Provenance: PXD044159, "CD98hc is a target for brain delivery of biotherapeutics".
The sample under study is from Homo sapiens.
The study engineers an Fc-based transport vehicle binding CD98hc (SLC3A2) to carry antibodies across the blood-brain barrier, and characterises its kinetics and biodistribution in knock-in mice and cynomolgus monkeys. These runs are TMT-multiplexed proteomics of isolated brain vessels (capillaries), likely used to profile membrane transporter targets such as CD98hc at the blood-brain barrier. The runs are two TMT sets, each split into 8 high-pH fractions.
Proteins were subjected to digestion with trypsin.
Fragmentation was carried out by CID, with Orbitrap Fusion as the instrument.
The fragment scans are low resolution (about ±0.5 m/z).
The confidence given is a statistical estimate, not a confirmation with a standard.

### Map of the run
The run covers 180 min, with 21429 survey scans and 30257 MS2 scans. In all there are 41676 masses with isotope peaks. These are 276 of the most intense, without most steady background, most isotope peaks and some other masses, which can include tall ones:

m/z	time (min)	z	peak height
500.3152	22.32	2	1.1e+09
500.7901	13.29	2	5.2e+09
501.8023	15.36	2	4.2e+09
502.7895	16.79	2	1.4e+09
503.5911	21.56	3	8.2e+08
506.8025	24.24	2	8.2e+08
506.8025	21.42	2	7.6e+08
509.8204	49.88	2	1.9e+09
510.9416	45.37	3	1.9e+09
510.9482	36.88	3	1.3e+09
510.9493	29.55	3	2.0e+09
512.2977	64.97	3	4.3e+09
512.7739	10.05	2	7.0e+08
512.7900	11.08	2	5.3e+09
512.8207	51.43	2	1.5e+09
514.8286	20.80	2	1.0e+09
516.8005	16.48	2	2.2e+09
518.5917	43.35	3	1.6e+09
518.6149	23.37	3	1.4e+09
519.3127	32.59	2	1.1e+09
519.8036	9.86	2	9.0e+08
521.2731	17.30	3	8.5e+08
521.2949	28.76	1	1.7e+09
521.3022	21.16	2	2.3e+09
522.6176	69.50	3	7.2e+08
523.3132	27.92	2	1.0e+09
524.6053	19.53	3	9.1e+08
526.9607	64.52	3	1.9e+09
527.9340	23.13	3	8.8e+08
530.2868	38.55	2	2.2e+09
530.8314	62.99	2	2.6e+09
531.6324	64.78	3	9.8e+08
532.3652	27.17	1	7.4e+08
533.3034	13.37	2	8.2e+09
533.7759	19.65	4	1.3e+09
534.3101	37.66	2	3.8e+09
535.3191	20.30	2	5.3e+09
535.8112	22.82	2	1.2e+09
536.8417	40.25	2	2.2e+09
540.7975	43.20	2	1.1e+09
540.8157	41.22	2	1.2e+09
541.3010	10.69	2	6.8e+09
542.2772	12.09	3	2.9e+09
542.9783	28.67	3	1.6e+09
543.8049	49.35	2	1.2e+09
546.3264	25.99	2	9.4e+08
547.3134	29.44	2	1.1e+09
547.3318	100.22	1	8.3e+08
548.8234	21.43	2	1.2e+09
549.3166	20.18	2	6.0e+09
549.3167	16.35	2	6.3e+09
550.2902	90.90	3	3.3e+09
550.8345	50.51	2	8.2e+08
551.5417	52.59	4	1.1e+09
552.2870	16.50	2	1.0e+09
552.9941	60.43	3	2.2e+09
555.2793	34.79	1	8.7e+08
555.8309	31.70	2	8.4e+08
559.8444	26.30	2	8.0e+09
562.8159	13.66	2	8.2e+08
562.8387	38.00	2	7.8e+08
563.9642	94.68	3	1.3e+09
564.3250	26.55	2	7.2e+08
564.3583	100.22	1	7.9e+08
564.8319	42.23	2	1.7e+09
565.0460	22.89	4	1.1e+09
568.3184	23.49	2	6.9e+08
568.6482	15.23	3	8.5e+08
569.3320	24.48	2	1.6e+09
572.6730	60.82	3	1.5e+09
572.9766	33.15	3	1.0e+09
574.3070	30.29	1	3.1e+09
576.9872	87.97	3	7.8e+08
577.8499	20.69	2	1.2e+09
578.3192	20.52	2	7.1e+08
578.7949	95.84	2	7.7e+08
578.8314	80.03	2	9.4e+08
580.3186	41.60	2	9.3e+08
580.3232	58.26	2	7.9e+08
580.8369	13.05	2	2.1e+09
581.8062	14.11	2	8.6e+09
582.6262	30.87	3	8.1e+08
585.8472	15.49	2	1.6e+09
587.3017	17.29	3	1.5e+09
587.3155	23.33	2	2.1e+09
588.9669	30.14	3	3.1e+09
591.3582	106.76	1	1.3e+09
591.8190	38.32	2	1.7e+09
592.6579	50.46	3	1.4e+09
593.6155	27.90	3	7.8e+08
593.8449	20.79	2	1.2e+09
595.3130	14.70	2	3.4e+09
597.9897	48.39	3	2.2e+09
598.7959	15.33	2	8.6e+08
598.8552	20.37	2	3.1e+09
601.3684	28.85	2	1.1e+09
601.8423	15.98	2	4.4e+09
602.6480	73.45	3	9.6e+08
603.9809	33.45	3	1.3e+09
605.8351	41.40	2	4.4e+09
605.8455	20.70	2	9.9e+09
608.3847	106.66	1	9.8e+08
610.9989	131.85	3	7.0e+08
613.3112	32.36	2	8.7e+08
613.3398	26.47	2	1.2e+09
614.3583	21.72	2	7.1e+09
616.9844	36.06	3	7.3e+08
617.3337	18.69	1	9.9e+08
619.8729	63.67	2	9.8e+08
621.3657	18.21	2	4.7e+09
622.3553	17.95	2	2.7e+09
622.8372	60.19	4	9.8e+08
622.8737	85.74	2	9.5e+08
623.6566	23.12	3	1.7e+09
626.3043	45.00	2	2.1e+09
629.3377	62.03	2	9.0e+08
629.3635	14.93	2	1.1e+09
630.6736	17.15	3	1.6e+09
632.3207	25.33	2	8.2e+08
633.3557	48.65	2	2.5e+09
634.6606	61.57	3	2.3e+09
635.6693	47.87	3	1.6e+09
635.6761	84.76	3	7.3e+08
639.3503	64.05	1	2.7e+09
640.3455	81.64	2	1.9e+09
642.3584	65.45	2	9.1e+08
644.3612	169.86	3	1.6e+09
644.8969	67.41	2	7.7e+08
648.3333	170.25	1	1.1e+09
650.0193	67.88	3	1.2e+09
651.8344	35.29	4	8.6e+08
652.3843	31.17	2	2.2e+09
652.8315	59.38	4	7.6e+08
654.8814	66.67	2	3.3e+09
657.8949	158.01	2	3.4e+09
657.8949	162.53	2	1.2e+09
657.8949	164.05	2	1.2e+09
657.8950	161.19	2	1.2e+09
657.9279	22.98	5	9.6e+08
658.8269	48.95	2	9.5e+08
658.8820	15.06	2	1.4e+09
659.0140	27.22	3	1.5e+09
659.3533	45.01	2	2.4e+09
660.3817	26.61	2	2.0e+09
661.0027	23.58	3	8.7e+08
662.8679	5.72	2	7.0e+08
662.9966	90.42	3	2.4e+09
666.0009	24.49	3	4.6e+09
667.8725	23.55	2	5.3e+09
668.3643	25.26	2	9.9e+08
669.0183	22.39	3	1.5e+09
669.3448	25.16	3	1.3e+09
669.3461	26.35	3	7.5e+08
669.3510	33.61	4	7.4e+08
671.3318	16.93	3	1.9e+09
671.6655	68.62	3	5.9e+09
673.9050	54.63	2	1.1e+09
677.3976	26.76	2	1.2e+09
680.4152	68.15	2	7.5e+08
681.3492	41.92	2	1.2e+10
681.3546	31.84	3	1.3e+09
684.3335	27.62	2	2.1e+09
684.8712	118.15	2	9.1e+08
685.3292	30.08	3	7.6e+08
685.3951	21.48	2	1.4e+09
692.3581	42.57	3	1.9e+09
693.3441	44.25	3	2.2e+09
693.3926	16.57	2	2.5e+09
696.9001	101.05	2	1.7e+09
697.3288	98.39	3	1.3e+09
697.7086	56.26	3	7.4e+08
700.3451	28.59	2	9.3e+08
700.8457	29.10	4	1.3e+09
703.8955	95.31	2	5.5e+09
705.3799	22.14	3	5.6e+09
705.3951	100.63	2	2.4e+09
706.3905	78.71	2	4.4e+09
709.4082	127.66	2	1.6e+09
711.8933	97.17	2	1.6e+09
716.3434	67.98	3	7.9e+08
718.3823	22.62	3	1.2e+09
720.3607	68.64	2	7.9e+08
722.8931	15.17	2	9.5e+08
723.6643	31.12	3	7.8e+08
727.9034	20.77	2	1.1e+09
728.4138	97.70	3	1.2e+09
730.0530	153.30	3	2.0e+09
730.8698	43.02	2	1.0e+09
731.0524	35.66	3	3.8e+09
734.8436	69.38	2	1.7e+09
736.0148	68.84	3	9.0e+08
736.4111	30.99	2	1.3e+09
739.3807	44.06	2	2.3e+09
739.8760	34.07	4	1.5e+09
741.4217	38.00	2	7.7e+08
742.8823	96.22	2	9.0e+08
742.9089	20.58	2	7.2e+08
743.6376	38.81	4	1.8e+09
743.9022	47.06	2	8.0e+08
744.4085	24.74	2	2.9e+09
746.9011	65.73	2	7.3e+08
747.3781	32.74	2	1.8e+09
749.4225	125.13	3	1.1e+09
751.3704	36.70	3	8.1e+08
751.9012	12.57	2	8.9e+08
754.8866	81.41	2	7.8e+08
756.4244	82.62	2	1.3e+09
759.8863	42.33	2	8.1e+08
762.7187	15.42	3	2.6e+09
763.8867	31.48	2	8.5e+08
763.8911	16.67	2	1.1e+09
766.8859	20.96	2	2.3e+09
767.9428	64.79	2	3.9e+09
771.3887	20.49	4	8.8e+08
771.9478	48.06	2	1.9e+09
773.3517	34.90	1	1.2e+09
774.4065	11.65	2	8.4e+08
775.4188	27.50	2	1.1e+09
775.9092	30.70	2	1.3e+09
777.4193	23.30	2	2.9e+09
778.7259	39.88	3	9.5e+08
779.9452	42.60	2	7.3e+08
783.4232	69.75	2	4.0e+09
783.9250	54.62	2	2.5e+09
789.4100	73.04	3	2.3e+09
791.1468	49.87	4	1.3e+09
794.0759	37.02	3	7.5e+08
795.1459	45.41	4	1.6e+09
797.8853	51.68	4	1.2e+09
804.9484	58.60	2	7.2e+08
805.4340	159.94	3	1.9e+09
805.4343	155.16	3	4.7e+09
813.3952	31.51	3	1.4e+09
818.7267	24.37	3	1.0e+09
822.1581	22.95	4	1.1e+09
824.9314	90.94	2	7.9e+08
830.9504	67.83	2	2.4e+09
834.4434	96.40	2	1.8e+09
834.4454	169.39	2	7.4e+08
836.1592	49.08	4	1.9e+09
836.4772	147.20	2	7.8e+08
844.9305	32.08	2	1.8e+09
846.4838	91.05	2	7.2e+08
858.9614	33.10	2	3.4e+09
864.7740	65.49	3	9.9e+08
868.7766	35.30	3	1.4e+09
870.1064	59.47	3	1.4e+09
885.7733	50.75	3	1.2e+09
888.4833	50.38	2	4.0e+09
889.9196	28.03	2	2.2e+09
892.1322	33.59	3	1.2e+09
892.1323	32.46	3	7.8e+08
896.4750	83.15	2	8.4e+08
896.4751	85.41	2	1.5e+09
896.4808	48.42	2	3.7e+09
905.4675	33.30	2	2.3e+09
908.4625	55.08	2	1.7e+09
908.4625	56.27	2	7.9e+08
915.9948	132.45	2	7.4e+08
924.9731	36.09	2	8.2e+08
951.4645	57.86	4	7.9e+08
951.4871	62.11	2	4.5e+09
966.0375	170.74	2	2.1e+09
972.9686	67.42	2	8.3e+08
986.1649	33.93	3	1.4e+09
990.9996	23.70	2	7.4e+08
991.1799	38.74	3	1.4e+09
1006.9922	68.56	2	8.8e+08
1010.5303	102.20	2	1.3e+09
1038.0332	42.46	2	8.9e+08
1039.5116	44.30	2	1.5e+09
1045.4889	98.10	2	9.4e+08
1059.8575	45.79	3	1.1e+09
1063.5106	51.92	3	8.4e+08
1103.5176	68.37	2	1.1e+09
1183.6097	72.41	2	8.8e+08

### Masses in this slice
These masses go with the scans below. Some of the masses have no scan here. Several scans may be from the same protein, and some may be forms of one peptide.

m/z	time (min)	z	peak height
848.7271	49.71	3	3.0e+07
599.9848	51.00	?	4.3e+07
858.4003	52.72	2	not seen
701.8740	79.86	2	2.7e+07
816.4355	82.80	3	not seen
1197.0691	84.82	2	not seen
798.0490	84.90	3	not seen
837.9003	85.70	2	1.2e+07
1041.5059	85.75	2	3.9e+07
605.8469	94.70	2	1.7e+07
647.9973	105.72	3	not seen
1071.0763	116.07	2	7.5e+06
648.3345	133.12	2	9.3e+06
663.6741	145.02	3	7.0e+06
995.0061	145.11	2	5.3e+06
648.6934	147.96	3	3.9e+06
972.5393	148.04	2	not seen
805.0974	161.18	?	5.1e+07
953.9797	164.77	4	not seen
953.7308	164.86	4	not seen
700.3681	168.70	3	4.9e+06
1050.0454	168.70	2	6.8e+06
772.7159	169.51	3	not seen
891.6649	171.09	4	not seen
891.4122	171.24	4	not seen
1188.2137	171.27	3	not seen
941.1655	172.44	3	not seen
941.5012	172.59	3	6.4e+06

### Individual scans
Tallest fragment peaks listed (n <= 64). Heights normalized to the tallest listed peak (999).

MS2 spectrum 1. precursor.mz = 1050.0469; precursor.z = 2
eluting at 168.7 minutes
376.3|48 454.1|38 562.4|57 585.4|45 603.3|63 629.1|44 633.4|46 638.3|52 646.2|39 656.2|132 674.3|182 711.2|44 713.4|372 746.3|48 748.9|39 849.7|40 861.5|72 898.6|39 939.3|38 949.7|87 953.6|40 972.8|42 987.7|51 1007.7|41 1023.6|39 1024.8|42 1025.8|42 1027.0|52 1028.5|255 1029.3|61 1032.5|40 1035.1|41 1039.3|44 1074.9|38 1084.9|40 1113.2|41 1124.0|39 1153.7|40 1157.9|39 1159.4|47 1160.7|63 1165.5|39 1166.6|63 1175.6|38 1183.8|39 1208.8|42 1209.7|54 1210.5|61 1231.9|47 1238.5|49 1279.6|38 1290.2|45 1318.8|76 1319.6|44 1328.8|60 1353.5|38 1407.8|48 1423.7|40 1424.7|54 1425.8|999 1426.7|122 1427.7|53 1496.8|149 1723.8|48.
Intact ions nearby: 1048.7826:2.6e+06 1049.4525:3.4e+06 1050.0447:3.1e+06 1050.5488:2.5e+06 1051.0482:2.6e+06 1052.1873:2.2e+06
First choice: ESDTGLAPPALWDLAADK[+229.1629] (99%)
Protein: 26S proteasome regulatory subunit 7 (PSMC2, P35998)
Peak assignments:
  376.3 y1
  562.4 y3
  585.4 b6-H2O
  603.3 b6
  633.4 y4
  656.2 b7-H2O
  674.3 b7
  713.4 y11²⁺
  746.3 y5
  861.5 y6
  1160.7 y8
  1231.9 y9
  1328.8 y10
  1407.8 y11-H2O
  1425.8 y11
  1426.7 y11+i
  1496.8 y12
  1723.8 b17

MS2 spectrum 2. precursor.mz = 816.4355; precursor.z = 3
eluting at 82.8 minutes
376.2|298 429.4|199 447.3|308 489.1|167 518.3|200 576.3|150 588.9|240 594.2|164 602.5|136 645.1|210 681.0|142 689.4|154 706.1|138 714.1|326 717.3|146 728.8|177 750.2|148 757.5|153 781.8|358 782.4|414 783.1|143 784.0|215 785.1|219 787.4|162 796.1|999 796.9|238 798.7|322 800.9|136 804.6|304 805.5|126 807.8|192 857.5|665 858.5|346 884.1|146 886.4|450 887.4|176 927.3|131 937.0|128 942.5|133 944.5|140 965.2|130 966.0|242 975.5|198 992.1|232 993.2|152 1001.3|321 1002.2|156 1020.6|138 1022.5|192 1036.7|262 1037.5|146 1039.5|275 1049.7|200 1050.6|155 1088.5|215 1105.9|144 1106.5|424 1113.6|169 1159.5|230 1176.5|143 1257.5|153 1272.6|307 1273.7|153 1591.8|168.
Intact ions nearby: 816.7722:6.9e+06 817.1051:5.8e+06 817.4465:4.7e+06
First choice: VHLDIQVGEHANNYPEIAAK[+229.1629] (99%)
Protein: Transmembrane emp24 domain-containing protein 4 (TMED4, Q7Z7H5)
Peak assignments:
  376.2 y1
  429.4 y6²⁺ or y2-H2O
  447.3 y2
  518.3 y3
  689.4 b6-NH3
  714.1 b13²⁺
  728.8 y11²⁺
  796.1 b14²⁺
  857.5 y6
  858.5 y6+i
  992.1 y16²⁺ or b18-H2O²⁺
  1001.3 b18²⁺
  1020.6 y7
  1036.7 b19²⁺
  1049.7 y17²⁺
  1106.5 y18²⁺

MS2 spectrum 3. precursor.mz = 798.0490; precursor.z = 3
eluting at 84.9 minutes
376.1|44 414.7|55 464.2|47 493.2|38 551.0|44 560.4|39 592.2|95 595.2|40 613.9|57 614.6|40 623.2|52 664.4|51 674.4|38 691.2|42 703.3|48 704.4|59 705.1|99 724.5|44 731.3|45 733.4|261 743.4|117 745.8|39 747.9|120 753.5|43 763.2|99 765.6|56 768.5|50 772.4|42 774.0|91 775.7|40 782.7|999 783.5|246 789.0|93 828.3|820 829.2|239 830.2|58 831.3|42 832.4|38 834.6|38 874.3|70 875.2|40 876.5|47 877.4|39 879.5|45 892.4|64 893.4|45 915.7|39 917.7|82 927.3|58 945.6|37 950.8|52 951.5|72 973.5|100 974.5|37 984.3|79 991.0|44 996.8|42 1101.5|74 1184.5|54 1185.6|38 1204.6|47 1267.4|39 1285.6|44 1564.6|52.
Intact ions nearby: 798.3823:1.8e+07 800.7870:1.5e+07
First choice: [+229.1629]-AENNSEVGASGYGVPGPTWDR (99%)
Protein: ATP-dependent RNA helicase A (DHX9, Q08211)
Peak assignments:
  414.7 y7²⁺
  464.2 y8²⁺
  623.2 b11²⁺
  705.1 b12²⁺
  731.3 y6
  733.4 b13²⁺
  774.0 b14-H2O²⁺
  782.7 b14²⁺
  828.3 y7
  829.2 y7+i
  874.3 b6
  875.2 b6+i
  927.3 y8
  973.5 b7
  974.5 b7+i
  984.3 y9
  1101.5 b9
  1204.6 y11
  1564.6 b14

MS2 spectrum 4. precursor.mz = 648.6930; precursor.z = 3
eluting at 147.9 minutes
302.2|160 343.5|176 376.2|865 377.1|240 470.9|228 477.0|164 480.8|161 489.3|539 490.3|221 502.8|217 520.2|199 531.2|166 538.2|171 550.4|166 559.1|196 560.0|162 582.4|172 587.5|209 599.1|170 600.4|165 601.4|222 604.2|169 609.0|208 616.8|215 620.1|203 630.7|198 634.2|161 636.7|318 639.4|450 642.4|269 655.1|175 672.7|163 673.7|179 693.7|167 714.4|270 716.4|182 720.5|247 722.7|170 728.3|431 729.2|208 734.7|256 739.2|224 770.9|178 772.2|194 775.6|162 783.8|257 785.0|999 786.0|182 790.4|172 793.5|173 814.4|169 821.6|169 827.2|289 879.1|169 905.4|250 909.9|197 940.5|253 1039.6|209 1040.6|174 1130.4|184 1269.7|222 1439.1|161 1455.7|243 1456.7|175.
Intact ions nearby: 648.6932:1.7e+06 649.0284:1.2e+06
First choice: VQSDGQIVLVDDWIK[+229.1629] (99%)
Protein: ATP-dependent RNA helicase A (DHX9, Q08211)
Peak assignments:
  376.2 y1
  377.1 y1+i
  470.9 b9²⁺
  489.3 y2
  490.3 y2+i
  502.8 y6²⁺
  520.2 b10²⁺
  609.0 y8²⁺
  720.5 y10-H2O²⁺
  728.3 b7 or b13²⁺
  785.0 b14²⁺
  790.4 y4
  905.4 y5
  940.5 b9
  1039.6 b10
  1040.6 b10+i
  1269.7 b12
  1455.7 b13
  1456.7 b13+i

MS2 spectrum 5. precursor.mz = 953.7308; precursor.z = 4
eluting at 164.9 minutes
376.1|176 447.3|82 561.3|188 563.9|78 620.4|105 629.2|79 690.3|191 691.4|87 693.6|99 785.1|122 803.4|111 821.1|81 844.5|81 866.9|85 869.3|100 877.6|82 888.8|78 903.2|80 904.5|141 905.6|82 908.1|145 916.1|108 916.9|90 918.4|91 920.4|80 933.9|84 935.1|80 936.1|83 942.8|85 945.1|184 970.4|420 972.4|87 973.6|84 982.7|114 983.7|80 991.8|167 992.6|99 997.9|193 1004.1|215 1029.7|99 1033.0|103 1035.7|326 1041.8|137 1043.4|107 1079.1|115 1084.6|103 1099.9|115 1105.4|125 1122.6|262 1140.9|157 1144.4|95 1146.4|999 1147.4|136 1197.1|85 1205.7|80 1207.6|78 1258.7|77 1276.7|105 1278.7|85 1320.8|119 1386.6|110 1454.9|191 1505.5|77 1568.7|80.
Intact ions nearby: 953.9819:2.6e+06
First choice: [+229.1629]-EEQEVQATLESEEVDLNAGLHGNWTLENAK[+229.1629] (99%)
Protein: ATP-dependent RNA helicase A (DHX9, Q08211)
Peak assignments:
  376.1 y1
  447.3 y2
  561.3 y3
  629.2 b9²⁺
  690.3 y4
  691.4 y4+i
  785.1 y12²⁺
  803.4 y5
  844.5 b5
  877.6 y14²⁺
  904.5 y6
  905.6 y6+i
  916.1 b14²⁺
  933.9 y15²⁺
  972.4 b6
  991.8 y16²⁺
  1043.4 b7
  1105.4 y18²⁺
  1122.6 b18²⁺
  1144.4 b8
  1207.6 b20²⁺
  1386.6 b10
  1454.9 b24²⁺
  1505.5 b25²⁺
  1568.7 y12

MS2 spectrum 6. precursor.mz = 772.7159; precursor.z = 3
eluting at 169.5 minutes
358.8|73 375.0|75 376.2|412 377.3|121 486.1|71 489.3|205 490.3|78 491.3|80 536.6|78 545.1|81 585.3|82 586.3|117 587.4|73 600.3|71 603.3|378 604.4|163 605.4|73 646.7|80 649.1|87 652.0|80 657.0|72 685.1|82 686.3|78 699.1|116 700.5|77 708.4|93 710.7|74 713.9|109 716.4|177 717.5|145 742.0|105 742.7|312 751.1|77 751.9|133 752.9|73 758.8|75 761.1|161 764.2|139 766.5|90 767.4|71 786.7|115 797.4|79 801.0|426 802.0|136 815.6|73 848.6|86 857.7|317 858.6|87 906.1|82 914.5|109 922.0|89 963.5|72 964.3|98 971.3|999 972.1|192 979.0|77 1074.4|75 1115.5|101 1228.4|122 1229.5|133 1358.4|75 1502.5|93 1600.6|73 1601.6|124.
First choice: [+229.1629]-AQAVSEDAGGNEGRAAEAEPR picked at isotope +2 (60%)
Protein: Eukaryotic translation initiation factor 3 subunit B (EIF3B, P55884), if the peptide is right
Peak assignments:
  600.3 y11²⁺
  708.4 b13²⁺
  786.7 b14²⁺
  797.4 b6-H2O
  848.6 b16-H2O²⁺
  857.7 b16²⁺
  922.0 b17²⁺
  1115.5 b10
  1229.5 b11

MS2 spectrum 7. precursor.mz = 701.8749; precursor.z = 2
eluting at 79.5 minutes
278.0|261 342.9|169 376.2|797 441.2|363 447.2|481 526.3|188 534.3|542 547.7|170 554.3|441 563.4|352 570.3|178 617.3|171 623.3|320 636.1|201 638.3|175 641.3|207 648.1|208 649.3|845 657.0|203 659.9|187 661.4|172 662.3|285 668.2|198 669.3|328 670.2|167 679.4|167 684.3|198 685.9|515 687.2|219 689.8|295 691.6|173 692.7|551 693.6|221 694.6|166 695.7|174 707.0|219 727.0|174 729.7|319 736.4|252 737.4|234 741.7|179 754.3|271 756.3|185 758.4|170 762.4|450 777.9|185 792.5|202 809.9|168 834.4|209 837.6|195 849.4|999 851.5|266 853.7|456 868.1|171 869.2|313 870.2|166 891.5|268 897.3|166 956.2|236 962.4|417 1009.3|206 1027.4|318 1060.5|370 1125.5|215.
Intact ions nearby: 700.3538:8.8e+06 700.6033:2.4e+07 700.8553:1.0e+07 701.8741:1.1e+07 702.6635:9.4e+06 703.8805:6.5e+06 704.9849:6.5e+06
First choice: YNYLSLDSAK[+229.1629] (99%)
Protein: Unconventional myosin-Ib (MYO1B, O43795)
Peak assignments:
  278.0 b2
  376.2 y1
  441.2 b3
  447.2 y2
  526.3 a4
  534.3 y3
  554.3 b4
  563.4 y8²⁺
  641.3 b5
  649.3 y4
  692.7 p-H2O²⁺
  736.4 b6-H2O
  754.3 b6
  762.4 y5
  849.4 y6
  869.2 b7
  870.2 b7+i
  962.4 y7
  1009.3 b9-H2O
  1027.4 b9
  1125.5 y8

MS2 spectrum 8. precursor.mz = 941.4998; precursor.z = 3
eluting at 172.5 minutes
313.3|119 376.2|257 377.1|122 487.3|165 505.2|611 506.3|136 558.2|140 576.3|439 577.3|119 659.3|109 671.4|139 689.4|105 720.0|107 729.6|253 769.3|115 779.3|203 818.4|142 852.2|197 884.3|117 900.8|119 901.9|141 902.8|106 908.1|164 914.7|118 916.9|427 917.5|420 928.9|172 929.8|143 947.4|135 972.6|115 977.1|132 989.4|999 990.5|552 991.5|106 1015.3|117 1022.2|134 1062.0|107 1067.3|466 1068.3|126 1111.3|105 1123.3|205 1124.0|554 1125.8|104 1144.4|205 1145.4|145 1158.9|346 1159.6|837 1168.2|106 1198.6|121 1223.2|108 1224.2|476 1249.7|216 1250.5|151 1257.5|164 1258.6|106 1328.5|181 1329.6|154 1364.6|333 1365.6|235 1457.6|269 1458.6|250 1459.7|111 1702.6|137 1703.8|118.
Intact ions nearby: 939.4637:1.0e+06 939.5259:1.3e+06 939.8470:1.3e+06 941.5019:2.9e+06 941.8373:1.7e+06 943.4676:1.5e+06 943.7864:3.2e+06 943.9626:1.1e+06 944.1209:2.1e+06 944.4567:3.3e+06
First choice: [+229.1629]-TYLGDPIPYDPQ[+0.9840]ITAEELAEK[+229.1629] (75%) / [+229.1629]-TYLGDPIPYDPQITAEELAEK[+229.1629] picked at isotope +1 (10%)
Protein: DGAT1/2-independent enzyme synthesizing storage lipids (TMEM68, Q96MH6)
Peak assignments for the first candidate:
  376.2 y1
  487.3 y2-H2O
  505.2 y2
  506.3 y2+i
  558.2 y3-H2O
  576.3 y3
  577.3 y3+i
  671.4 y4-H2O
  689.4 y4
  779.3 b5
  818.4 y5
  917.5 y14²⁺
  947.4 y6
  989.4 b7
  990.5 b7+i
  1067.3 b17²⁺
  1124.0 b18²⁺
  1159.6 b19²⁺
  1224.2 b20²⁺
  1249.7 b9
  1250.5 b9+i
  1364.6 b10
  1365.6 b10+i

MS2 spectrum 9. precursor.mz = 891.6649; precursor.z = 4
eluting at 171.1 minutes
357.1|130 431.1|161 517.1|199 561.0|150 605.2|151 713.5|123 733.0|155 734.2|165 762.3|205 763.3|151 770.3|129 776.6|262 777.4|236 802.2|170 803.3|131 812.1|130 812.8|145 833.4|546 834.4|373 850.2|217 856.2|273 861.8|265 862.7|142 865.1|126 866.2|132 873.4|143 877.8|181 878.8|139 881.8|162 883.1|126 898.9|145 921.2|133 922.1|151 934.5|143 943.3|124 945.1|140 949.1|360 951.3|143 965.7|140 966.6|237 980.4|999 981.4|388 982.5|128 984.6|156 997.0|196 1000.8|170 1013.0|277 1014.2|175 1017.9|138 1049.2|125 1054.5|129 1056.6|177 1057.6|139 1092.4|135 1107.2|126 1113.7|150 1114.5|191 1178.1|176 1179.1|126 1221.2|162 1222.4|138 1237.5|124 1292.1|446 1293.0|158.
First choice: [+229.1629]-EFVEVFPMQDSGADGTAPAFDSTTANMNLDR picked at isotope +1 (98%)
Protein: Inositol 1,4,5-trisphosphate-gated calcium channel ITPR3 (ITPR3, Q14573)
Peak assignments:
  517.1 y4
  605.2 b3
  734.2 b4
  762.3 y6
  812.8 y15²⁺
  833.4 y7 or b5
  934.5 y8
  949.1 y18²⁺
  980.4 b6
  981.4 b6+i
  984.6 y19²⁺
  1013.0 y20²⁺
  1054.5 b18²⁺
  1056.6 y21²⁺
  1178.1 y23²⁺
  1221.2 b21²⁺
  1237.5 y11
  1292.1 y25²⁺

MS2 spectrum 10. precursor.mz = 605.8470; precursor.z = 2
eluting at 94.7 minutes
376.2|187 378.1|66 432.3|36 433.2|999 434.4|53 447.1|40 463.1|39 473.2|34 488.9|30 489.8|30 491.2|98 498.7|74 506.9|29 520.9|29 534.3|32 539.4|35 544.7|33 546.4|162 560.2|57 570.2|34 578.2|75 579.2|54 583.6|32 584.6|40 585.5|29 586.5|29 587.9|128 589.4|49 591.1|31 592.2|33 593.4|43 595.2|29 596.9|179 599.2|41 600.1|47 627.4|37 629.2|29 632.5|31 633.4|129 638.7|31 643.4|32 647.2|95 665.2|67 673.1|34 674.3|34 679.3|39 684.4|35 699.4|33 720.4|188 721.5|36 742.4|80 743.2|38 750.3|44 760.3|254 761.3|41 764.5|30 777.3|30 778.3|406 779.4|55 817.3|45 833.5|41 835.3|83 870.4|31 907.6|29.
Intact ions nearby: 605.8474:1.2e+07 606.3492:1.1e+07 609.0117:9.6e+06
First choice: VDYLSSLGK[+229.1629] (99%)
Protein: Flotillin-2 (FLOT2, Q14254)
Peak assignments:
  376.2 y1
  378.1 b3
  433.2 y2
  434.4 y2+i
  473.2 b4-H2O
  491.2 b4
  546.4 y3
  560.2 b5-H2O
  578.2 b5
  596.9 p-H2O²⁺
  633.4 y4
  647.2 b6-H2O
  665.2 b6
  720.4 y5
  721.5 y5+i
  760.3 b7-H2O
  761.3 b7-H2O+i
  778.3 b7
  779.4 b7+i
  817.3 b8-H2O
  833.5 y6
  835.3 b8

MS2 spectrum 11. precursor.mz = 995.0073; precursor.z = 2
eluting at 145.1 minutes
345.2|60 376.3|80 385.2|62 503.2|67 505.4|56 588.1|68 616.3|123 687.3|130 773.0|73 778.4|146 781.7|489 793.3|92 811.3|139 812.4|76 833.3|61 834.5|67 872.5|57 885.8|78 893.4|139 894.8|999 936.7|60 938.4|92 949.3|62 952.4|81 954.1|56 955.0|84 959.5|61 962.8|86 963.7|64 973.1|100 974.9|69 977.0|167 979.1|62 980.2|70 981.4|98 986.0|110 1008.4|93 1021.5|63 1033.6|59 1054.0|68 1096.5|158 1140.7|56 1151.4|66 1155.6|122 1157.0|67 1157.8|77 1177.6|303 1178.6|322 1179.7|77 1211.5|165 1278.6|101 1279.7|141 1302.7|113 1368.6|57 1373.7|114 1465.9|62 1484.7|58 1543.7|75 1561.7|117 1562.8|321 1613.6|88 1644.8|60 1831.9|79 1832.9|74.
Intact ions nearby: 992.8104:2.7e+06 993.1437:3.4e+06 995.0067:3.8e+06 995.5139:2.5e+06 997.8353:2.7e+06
First choice: [+229.1629]-DTGLAFFDDC[+57.0215]IEK[+229.1629] (99%)
Protein: DENN domain-containing protein 4C (DENND4C, Q5VZ89)
Peak assignments:
  345.2 b1
  376.3 y1
  503.2 b3
  505.4 y2
  616.3 b4
  687.3 b5
  778.4 y4
  834.5 b6
  893.4 y5
  981.4 b7
  986.0 p-H2O²⁺
  1008.4 y6
  1096.5 b8
  1155.6 y7
  1211.5 b9
  1302.7 y8
  1373.7 y9
  1484.7 b11
  1543.7 y11
  1613.6 b12
  1644.8 y12

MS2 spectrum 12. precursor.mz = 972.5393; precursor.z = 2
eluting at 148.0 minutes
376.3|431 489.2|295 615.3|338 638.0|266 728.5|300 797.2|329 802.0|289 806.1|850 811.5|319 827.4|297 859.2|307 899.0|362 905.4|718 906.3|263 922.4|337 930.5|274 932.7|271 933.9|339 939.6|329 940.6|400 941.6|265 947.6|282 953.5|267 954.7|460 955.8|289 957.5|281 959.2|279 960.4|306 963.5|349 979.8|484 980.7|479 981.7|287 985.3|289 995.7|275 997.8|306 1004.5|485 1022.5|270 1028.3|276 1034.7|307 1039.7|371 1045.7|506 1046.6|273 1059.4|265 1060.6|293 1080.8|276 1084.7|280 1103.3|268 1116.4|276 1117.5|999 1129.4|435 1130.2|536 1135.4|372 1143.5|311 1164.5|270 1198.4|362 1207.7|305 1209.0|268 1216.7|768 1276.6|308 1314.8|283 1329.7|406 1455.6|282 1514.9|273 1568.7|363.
Same neutral mass as scan 4, in a different charge state and at about the same time. Shared peaks include that scan's b9, b10, b13, y1, y2 and y5.
First choice: VQSDGQIVLVDDWIK[+229.1629] (99%)
Protein: ATP-dependent RNA helicase A (DHX9, Q08211)
Peak assignments:
  376.3 y1
  489.2 y2
  615.3 b6
  728.5 b7
  827.4 b8
  859.2 y13²⁺
  905.4 y5
  906.3 y5+i
  940.6 b9
  941.6 b9+i
  963.5 p-H2O²⁺
  1004.5 y6
  1022.5 b10-NH3
  1039.7 b10
  1117.5 y7
  1216.7 y8
  1329.7 y9
  1455.6 b13
  1514.9 y11
  1568.7 b14

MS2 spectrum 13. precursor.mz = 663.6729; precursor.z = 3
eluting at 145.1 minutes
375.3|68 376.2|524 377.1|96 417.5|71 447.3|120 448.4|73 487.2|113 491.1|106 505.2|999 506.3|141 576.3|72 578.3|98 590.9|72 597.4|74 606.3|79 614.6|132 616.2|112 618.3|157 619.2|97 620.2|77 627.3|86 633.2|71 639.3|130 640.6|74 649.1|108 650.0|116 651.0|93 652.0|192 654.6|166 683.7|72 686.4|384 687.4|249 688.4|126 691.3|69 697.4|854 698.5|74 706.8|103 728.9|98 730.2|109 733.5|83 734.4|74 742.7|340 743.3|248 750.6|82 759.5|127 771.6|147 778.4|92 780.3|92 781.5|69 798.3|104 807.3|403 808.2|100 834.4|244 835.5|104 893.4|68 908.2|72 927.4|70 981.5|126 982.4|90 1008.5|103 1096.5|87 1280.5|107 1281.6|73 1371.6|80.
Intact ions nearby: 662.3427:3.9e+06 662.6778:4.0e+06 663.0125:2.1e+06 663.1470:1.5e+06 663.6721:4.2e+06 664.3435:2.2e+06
The same neutral mass as scan 11, at another charge and at about the same time. The peaks in common include that scan's b6, b7, b8, y1, y2, y4, y5 and y6.
First choice: [+229.1629]-DTGLAFFDDC[+57.0215]IEK[+229.1629] (99%)
Protein: DENN domain-containing protein 4C (DENND4C, Q5VZ89)
Peak assignments:
  376.2 y1
  377.1 y1+i
  447.3 y5²⁺
  487.2 y2-H2O
  491.1 b7²⁺
  505.2 y2
  506.3 y2+i
  578.3 y7²⁺
  597.4 b9-H2O²⁺
  606.3 b9²⁺
  616.2 b4
  618.3 y3
  652.0 y8²⁺
  686.4 b10²⁺
  742.7 b11²⁺
  778.4 y4
  798.3 b12-H2O²⁺
  807.3 b12²⁺
  834.4 b6
  835.5 b6+i
  893.4 y5
  981.5 b7
  982.4 b7+i
  1008.5 y6
  1096.5 b8
  1371.6 b10

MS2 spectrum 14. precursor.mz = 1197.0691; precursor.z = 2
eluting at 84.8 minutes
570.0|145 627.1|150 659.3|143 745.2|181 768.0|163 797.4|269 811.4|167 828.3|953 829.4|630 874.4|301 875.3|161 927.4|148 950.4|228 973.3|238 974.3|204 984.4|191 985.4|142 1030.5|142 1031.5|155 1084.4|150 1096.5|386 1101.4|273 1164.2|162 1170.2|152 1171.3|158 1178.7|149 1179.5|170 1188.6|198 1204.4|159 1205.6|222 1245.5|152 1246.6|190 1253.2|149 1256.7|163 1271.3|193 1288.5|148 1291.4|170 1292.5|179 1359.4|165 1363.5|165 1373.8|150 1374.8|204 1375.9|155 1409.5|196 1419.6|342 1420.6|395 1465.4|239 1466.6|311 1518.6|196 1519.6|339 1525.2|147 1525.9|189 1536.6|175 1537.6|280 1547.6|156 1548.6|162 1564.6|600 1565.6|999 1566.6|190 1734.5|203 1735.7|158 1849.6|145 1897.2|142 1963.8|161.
First choice: unidentified

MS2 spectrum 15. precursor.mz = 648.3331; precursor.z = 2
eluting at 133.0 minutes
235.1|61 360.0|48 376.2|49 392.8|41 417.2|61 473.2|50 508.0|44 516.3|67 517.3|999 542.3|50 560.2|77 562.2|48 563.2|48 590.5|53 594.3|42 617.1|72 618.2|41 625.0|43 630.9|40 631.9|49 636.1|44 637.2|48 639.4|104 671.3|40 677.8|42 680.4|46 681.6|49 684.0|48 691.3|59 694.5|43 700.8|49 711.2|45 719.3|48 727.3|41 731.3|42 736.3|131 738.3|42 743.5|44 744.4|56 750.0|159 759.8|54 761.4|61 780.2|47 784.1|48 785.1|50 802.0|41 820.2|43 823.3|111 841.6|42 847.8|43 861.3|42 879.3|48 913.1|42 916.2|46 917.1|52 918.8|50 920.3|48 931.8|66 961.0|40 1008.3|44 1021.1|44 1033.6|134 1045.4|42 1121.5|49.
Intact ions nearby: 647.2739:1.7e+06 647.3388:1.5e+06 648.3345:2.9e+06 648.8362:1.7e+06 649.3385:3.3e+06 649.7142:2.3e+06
First choice: no confident match

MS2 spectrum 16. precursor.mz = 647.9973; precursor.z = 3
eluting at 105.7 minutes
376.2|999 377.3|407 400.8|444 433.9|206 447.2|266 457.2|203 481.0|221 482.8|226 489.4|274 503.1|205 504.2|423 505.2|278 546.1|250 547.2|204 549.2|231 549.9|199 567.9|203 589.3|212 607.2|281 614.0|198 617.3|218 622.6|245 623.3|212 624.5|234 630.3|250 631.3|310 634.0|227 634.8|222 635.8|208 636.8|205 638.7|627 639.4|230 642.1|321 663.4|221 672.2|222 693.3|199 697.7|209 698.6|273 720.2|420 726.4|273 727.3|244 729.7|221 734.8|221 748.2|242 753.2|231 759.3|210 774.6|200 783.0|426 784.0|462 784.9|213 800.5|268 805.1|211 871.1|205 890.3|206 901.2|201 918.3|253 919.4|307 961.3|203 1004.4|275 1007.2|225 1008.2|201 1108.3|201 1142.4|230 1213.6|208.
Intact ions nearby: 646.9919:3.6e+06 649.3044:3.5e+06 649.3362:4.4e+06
First choice: unknown

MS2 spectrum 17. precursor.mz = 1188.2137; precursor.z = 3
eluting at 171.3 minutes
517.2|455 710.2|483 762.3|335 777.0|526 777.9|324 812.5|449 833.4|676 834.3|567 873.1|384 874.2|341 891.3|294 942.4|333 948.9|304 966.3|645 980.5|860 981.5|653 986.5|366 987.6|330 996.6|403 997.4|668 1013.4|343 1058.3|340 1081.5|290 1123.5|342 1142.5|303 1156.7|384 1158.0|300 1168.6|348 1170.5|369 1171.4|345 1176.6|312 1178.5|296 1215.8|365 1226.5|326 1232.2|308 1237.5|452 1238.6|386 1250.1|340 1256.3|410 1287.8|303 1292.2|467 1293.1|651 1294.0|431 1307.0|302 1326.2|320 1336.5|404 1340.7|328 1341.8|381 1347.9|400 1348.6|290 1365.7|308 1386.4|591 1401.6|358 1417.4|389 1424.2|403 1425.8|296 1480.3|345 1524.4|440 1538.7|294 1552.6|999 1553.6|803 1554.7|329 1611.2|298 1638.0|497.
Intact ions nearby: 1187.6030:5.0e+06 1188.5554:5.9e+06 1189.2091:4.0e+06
First choice: [+229.1629]-EFVEVFPMQDSGADGTAPAFDSTTANMNLDR (90%)
Protein: Inositol 1,4,5-trisphosphate-gated calcium channel ITPR3 (ITPR3, Q14573)
Peak assignments:
  517.2 y4
  762.3 y6
  812.5 y15²⁺
  833.4 b5 or y7
  891.3 y17²⁺
  948.9 y18²⁺
  980.5 b6
  981.5 b6+i
  1013.4 y20²⁺
  1178.5 y23²⁺
  1237.5 y11
  1238.6 y11+i
  1292.2 y25²⁺
  1365.7 y26²⁺ or b24²⁺
  1401.6 b25²⁺
  1538.7 b11
  1552.6 y14
  1553.6 y14+i

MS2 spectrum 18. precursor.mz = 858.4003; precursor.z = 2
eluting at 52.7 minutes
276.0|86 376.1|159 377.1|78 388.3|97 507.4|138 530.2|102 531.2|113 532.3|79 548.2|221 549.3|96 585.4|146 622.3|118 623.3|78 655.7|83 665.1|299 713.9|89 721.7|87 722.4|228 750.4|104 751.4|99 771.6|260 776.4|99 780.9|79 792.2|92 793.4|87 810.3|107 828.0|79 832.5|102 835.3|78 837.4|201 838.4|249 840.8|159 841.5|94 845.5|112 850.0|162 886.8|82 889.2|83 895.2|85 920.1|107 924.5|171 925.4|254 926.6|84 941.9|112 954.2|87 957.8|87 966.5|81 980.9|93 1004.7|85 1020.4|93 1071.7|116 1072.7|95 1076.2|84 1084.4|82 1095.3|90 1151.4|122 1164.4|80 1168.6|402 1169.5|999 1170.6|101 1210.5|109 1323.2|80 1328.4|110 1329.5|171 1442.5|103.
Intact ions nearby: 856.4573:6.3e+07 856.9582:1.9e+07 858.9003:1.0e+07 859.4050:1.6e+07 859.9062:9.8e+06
First choice: SSVNC[+57.0215]PFSSQDMK[+229.1629] (99%)
Protein: ATP-dependent RNA helicase A (DHX9, Q08211)
Peak assignments:
  376.1 y1
  388.3 b4
  507.4 y2
  530.2 b5-H2O
  531.2 b5-NH3
  548.2 b5
  549.3 b5+i
  622.3 y3
  750.4 y4
  771.6 y11²⁺
  792.2 b7
  837.4 y5
  924.5 y6
  1168.6 y8
  1328.4 y9
  1442.5 y10

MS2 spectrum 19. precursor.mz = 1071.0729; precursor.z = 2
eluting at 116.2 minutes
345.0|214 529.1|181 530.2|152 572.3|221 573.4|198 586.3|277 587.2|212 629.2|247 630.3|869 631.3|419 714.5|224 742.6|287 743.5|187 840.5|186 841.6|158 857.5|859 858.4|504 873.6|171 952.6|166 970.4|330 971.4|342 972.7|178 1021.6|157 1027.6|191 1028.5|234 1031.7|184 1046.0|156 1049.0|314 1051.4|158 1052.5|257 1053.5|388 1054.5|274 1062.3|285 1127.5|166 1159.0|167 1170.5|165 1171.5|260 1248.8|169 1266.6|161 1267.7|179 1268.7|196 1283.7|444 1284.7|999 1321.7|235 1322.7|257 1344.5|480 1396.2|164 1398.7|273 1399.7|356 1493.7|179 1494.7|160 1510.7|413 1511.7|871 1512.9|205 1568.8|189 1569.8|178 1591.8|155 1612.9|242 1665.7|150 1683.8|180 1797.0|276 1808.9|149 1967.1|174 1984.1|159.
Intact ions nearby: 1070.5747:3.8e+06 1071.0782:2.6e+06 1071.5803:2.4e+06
First choice: [+229.1629]-DLNGIDLTPVQ[+0.9840]DTPVASR (25%) / [+229.1629]-DLNGIDLTPVQDTPVASR picked at isotope +1 (10%)
Protein: Axin interactor, dorsalization-associated protein (AIDA, Q96BJ3), if the peptide is right
Peak assignments for the first candidate:
  572.3 b3
  586.3 y11²⁺
  629.2 b4
  630.3 y6
  631.3 y6+i
  714.5 a5
  840.5 b6-NH3
  857.5 b6
  858.4 b6+i
  952.6 b7-H2O
  970.4 b7
  1052.5 y10-H2O
  1053.5 b8-H2O or y10-NH3
  1062.3 p-H2O²⁺
  1171.5 y11
  1266.6 y12-H2O
  1267.7 b10
  1284.7 y12
  1399.7 y13
  1493.7 b12-H2O
  1494.7 b12-H2O+i
  1511.7 b12
  1569.8 y15
  1612.9 b13
  1665.7 y16-H2O
  1683.8 y16
  1797.0 y17
  1808.9 b15
  1967.1 b17

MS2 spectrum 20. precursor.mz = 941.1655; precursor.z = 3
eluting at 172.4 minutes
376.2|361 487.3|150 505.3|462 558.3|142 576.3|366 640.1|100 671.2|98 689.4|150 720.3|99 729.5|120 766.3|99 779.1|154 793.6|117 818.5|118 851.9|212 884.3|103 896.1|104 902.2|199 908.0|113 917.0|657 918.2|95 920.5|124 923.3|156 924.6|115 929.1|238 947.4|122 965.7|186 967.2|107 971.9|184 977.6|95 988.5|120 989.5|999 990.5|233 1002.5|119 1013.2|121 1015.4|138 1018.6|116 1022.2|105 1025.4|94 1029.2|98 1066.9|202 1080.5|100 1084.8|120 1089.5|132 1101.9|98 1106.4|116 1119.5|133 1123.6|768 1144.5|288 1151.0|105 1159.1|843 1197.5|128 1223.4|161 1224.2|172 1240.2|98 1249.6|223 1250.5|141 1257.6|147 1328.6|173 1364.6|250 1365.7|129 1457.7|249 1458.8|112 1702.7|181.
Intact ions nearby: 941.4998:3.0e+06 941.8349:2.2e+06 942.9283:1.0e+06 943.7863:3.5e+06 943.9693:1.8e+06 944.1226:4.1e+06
First choice: [+229.1629]-TYLGDPIPYDPQITAEELAEK[+229.1629] (99%)
Protein: DGAT1/2-independent enzyme synthesizing storage lipids (TMEM68, Q96MH6)
Peak assignments:
  376.2 y1
  505.3 y2
  558.3 y3-H2O
  576.3 y3
  689.4 y4
  720.3 y11-H2O²⁺
  729.5 y11²⁺
  818.5 y5
  851.9 b13²⁺
  908.0 y14-H2O²⁺
  917.0 y14²⁺
  929.1 b15-H2O²⁺
  947.4 y6
  989.5 b7
  990.5 b7+i
  1002.5 b16²⁺
  1022.2 y16²⁺
  1066.9 b17²⁺
  1119.5 y8
  1123.6 b18²⁺
  1159.1 b19²⁺
  1223.4 b20²⁺
  1249.6 b9
  1250.5 b9+i
  1364.6 b10
  1365.7 b10+i
  1457.7 y11
  1458.8 y11+i
  1702.7 b13

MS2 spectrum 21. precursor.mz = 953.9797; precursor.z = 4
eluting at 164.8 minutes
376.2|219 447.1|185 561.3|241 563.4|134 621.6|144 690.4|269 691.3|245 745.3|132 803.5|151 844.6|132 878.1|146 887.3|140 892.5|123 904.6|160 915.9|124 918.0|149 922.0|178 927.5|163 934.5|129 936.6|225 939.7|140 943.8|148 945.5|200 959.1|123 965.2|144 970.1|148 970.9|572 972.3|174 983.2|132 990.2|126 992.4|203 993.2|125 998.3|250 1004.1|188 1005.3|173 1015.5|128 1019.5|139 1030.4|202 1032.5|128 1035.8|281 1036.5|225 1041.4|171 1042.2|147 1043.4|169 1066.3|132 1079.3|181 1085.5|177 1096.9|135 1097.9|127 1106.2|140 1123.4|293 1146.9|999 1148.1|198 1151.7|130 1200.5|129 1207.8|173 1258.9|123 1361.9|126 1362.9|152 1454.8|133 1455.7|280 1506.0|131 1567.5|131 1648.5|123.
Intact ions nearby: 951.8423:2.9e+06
First choice: [+229.1629]-EEQEVQATLESEEVDLN[+0.9840]AGLHGNWTLENAK[+229.1629] (45%) / [+229.1629]-EEQEVQATLESEEVDLNAGLHGN[+0.9840]WTLENAK[+229.1629] (30%) / [+229.1629]-EEQEVQATLESEEVDLNAGLHGNWTLENAK[+229.1629] picked at isotope +1 (15%)
Protein: ATP-dependent RNA helicase A (DHX9, Q08211)
Peak assignments for the first candidate:
  376.2 y1
  447.1 y2
  561.3 y3
  690.4 y4
  745.3 b4
  803.5 y5
  878.1 y14²⁺
  904.6 y6
  934.5 y15²⁺
  972.3 b6
  992.4 y16²⁺
  1030.4 b16²⁺
  1041.4 y17²⁺
  1043.4 b7
  1106.2 y18²⁺
  1123.4 b18²⁺
  1151.7 b19²⁺
  1455.7 b11-H2O or b24²⁺
  1506.0 b25²⁺

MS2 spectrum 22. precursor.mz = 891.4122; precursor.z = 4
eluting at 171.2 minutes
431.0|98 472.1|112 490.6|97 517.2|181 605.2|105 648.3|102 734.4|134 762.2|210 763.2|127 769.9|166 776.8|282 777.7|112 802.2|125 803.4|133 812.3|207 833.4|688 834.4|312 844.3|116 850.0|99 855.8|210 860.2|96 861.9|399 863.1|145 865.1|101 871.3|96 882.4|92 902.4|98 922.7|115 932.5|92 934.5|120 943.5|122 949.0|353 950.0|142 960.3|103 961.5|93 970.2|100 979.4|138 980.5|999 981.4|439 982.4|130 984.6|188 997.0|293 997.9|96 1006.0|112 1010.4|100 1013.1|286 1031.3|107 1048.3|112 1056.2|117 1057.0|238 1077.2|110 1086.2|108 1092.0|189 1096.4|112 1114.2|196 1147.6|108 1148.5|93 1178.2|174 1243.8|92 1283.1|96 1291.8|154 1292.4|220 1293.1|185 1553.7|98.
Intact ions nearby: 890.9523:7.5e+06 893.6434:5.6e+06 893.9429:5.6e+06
Same neutral mass as scan 17, at another charge and at about the same time. The peaks in common include scan 17's b6, y4, y6, y15²⁺, y18²⁺, y20²⁺ and y23²⁺.
First choice: [+229.1629]-EFVEVFPMQDSGADGTAPAFDSTTANMNLDR (99%)
Protein: Inositol 1,4,5-trisphosphate-gated calcium channel ITPR3 (ITPR3, Q14573)
Peak assignments:
  517.2 y4
  605.2 b3
  648.3 y5
  734.4 b4
  762.2 y6
  763.2 y6+i
  776.8 y14²⁺
  812.3 y15²⁺
  833.4 b5 or y7
  934.5 y8
  949.0 y18²⁺
  980.5 b6
  981.4 b6+i
  984.6 y19²⁺
  997.0 b17-H2O²⁺
  1006.0 b17²⁺
  1013.1 y20²⁺
  1114.2 y22²⁺
  1178.2 y23²⁺
  1243.8 y24²⁺
  1283.1 y25-H2O²⁺

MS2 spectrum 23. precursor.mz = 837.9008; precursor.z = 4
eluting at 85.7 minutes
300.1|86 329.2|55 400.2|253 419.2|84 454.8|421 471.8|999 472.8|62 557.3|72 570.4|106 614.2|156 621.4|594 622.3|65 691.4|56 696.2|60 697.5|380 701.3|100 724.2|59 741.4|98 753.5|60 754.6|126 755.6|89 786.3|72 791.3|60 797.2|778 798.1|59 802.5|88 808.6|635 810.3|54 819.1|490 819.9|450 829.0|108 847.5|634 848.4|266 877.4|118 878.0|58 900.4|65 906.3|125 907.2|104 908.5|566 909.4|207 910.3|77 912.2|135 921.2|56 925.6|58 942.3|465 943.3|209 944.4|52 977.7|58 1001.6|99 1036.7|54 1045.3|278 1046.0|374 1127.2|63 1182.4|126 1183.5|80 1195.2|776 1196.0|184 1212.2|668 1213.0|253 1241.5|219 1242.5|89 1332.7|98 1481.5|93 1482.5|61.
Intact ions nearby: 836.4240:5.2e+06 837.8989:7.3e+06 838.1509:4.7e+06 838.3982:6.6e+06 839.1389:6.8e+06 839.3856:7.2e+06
First choice: none found

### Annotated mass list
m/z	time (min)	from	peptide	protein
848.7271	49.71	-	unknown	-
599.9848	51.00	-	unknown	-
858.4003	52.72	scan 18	SSVNC[+57.0215]PFSSQDMK[+229.1629]	DHX9
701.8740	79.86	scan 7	YNYLSLDSAK[+229.1629]	MYO1B
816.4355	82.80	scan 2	VHLDIQVGEHANNYPEIAAK[+229.1629]	TMED4
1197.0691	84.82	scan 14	unknown	-
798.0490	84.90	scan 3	[+229.1629]-AENNSEVGASGYGVPGPTWDR	DHX9
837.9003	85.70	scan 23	unknown	-
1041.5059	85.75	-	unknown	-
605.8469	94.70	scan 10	VDYLSSLGK[+229.1629]	FLOT2
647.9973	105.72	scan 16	unknown	-
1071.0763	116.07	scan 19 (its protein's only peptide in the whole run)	[+229.1629]-DLNGIDLTPVQ[+0.9840]DTPVASR (only a guess)	AIDA, if the peptide is right (rests on one peptide)
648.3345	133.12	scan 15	unknown	-
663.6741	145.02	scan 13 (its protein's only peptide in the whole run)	[+229.1629]-DTGLAFFDDC[+57.0215]IEK[+229.1629]	DENND4C (rests on one peptide)
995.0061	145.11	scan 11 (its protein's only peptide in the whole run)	[+229.1629]-DTGLAFFDDC[+57.0215]IEK[+229.1629]	DENND4C (rests on one peptide)
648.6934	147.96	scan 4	VQSDGQIVLVDDWIK[+229.1629]	DHX9
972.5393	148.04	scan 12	VQSDGQIVLVDDWIK[+229.1629]	DHX9
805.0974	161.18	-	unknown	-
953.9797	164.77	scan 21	[+229.1629]-EEQEVQATLESEEVDLN[+0.9840]AGLHGNWTLENAK[+229.1629] (modification uncertain)	DHX9
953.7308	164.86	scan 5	[+229.1629]-EEQEVQATLESEEVDLNAGLHGNWTLENAK[+229.1629]	DHX9
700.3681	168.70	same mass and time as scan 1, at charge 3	ESDTGLAPPALWDLAADK[+229.1629]	PSMC2
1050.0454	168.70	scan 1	ESDTGLAPPALWDLAADK[+229.1629]	PSMC2
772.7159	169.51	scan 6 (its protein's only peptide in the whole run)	[+229.1629]-AQAVSEDAGGNEGRAAEAEPR picked at isotope +2 (uncertain)	EIF3B, if the peptide is right (rests on one peptide)
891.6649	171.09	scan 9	[+229.1629]-EFVEVFPMQDSGADGTAPAFDSTTANMNLDR picked at isotope +1	ITPR3
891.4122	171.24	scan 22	[+229.1629]-EFVEVFPMQDSGADGTAPAFDSTTANMNLDR	ITPR3
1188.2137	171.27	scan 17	[+229.1629]-EFVEVFPMQDSGADGTAPAFDSTTANMNLDR	ITPR3
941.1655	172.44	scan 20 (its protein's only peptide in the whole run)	[+229.1629]-TYLGDPIPYDPQITAEELAEK[+229.1629]	TMEM68 (rests on one peptide)
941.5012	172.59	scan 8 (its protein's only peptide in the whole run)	[+229.1629]-TYLGDPIPYDPQ[+0.9840]ITAEELAEK[+229.1629] (uncertain)	TMEM68 (rests on one peptide)

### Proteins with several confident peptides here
- Scans 3, 4, 5, 12, 18 and 21: 4 peptides of ATP-dependent RNA helicase A (DHX9, Q08211). These scans cover residues 121-141, 153-182, 1025-1037 and 1075-1089 of its 1270 residues.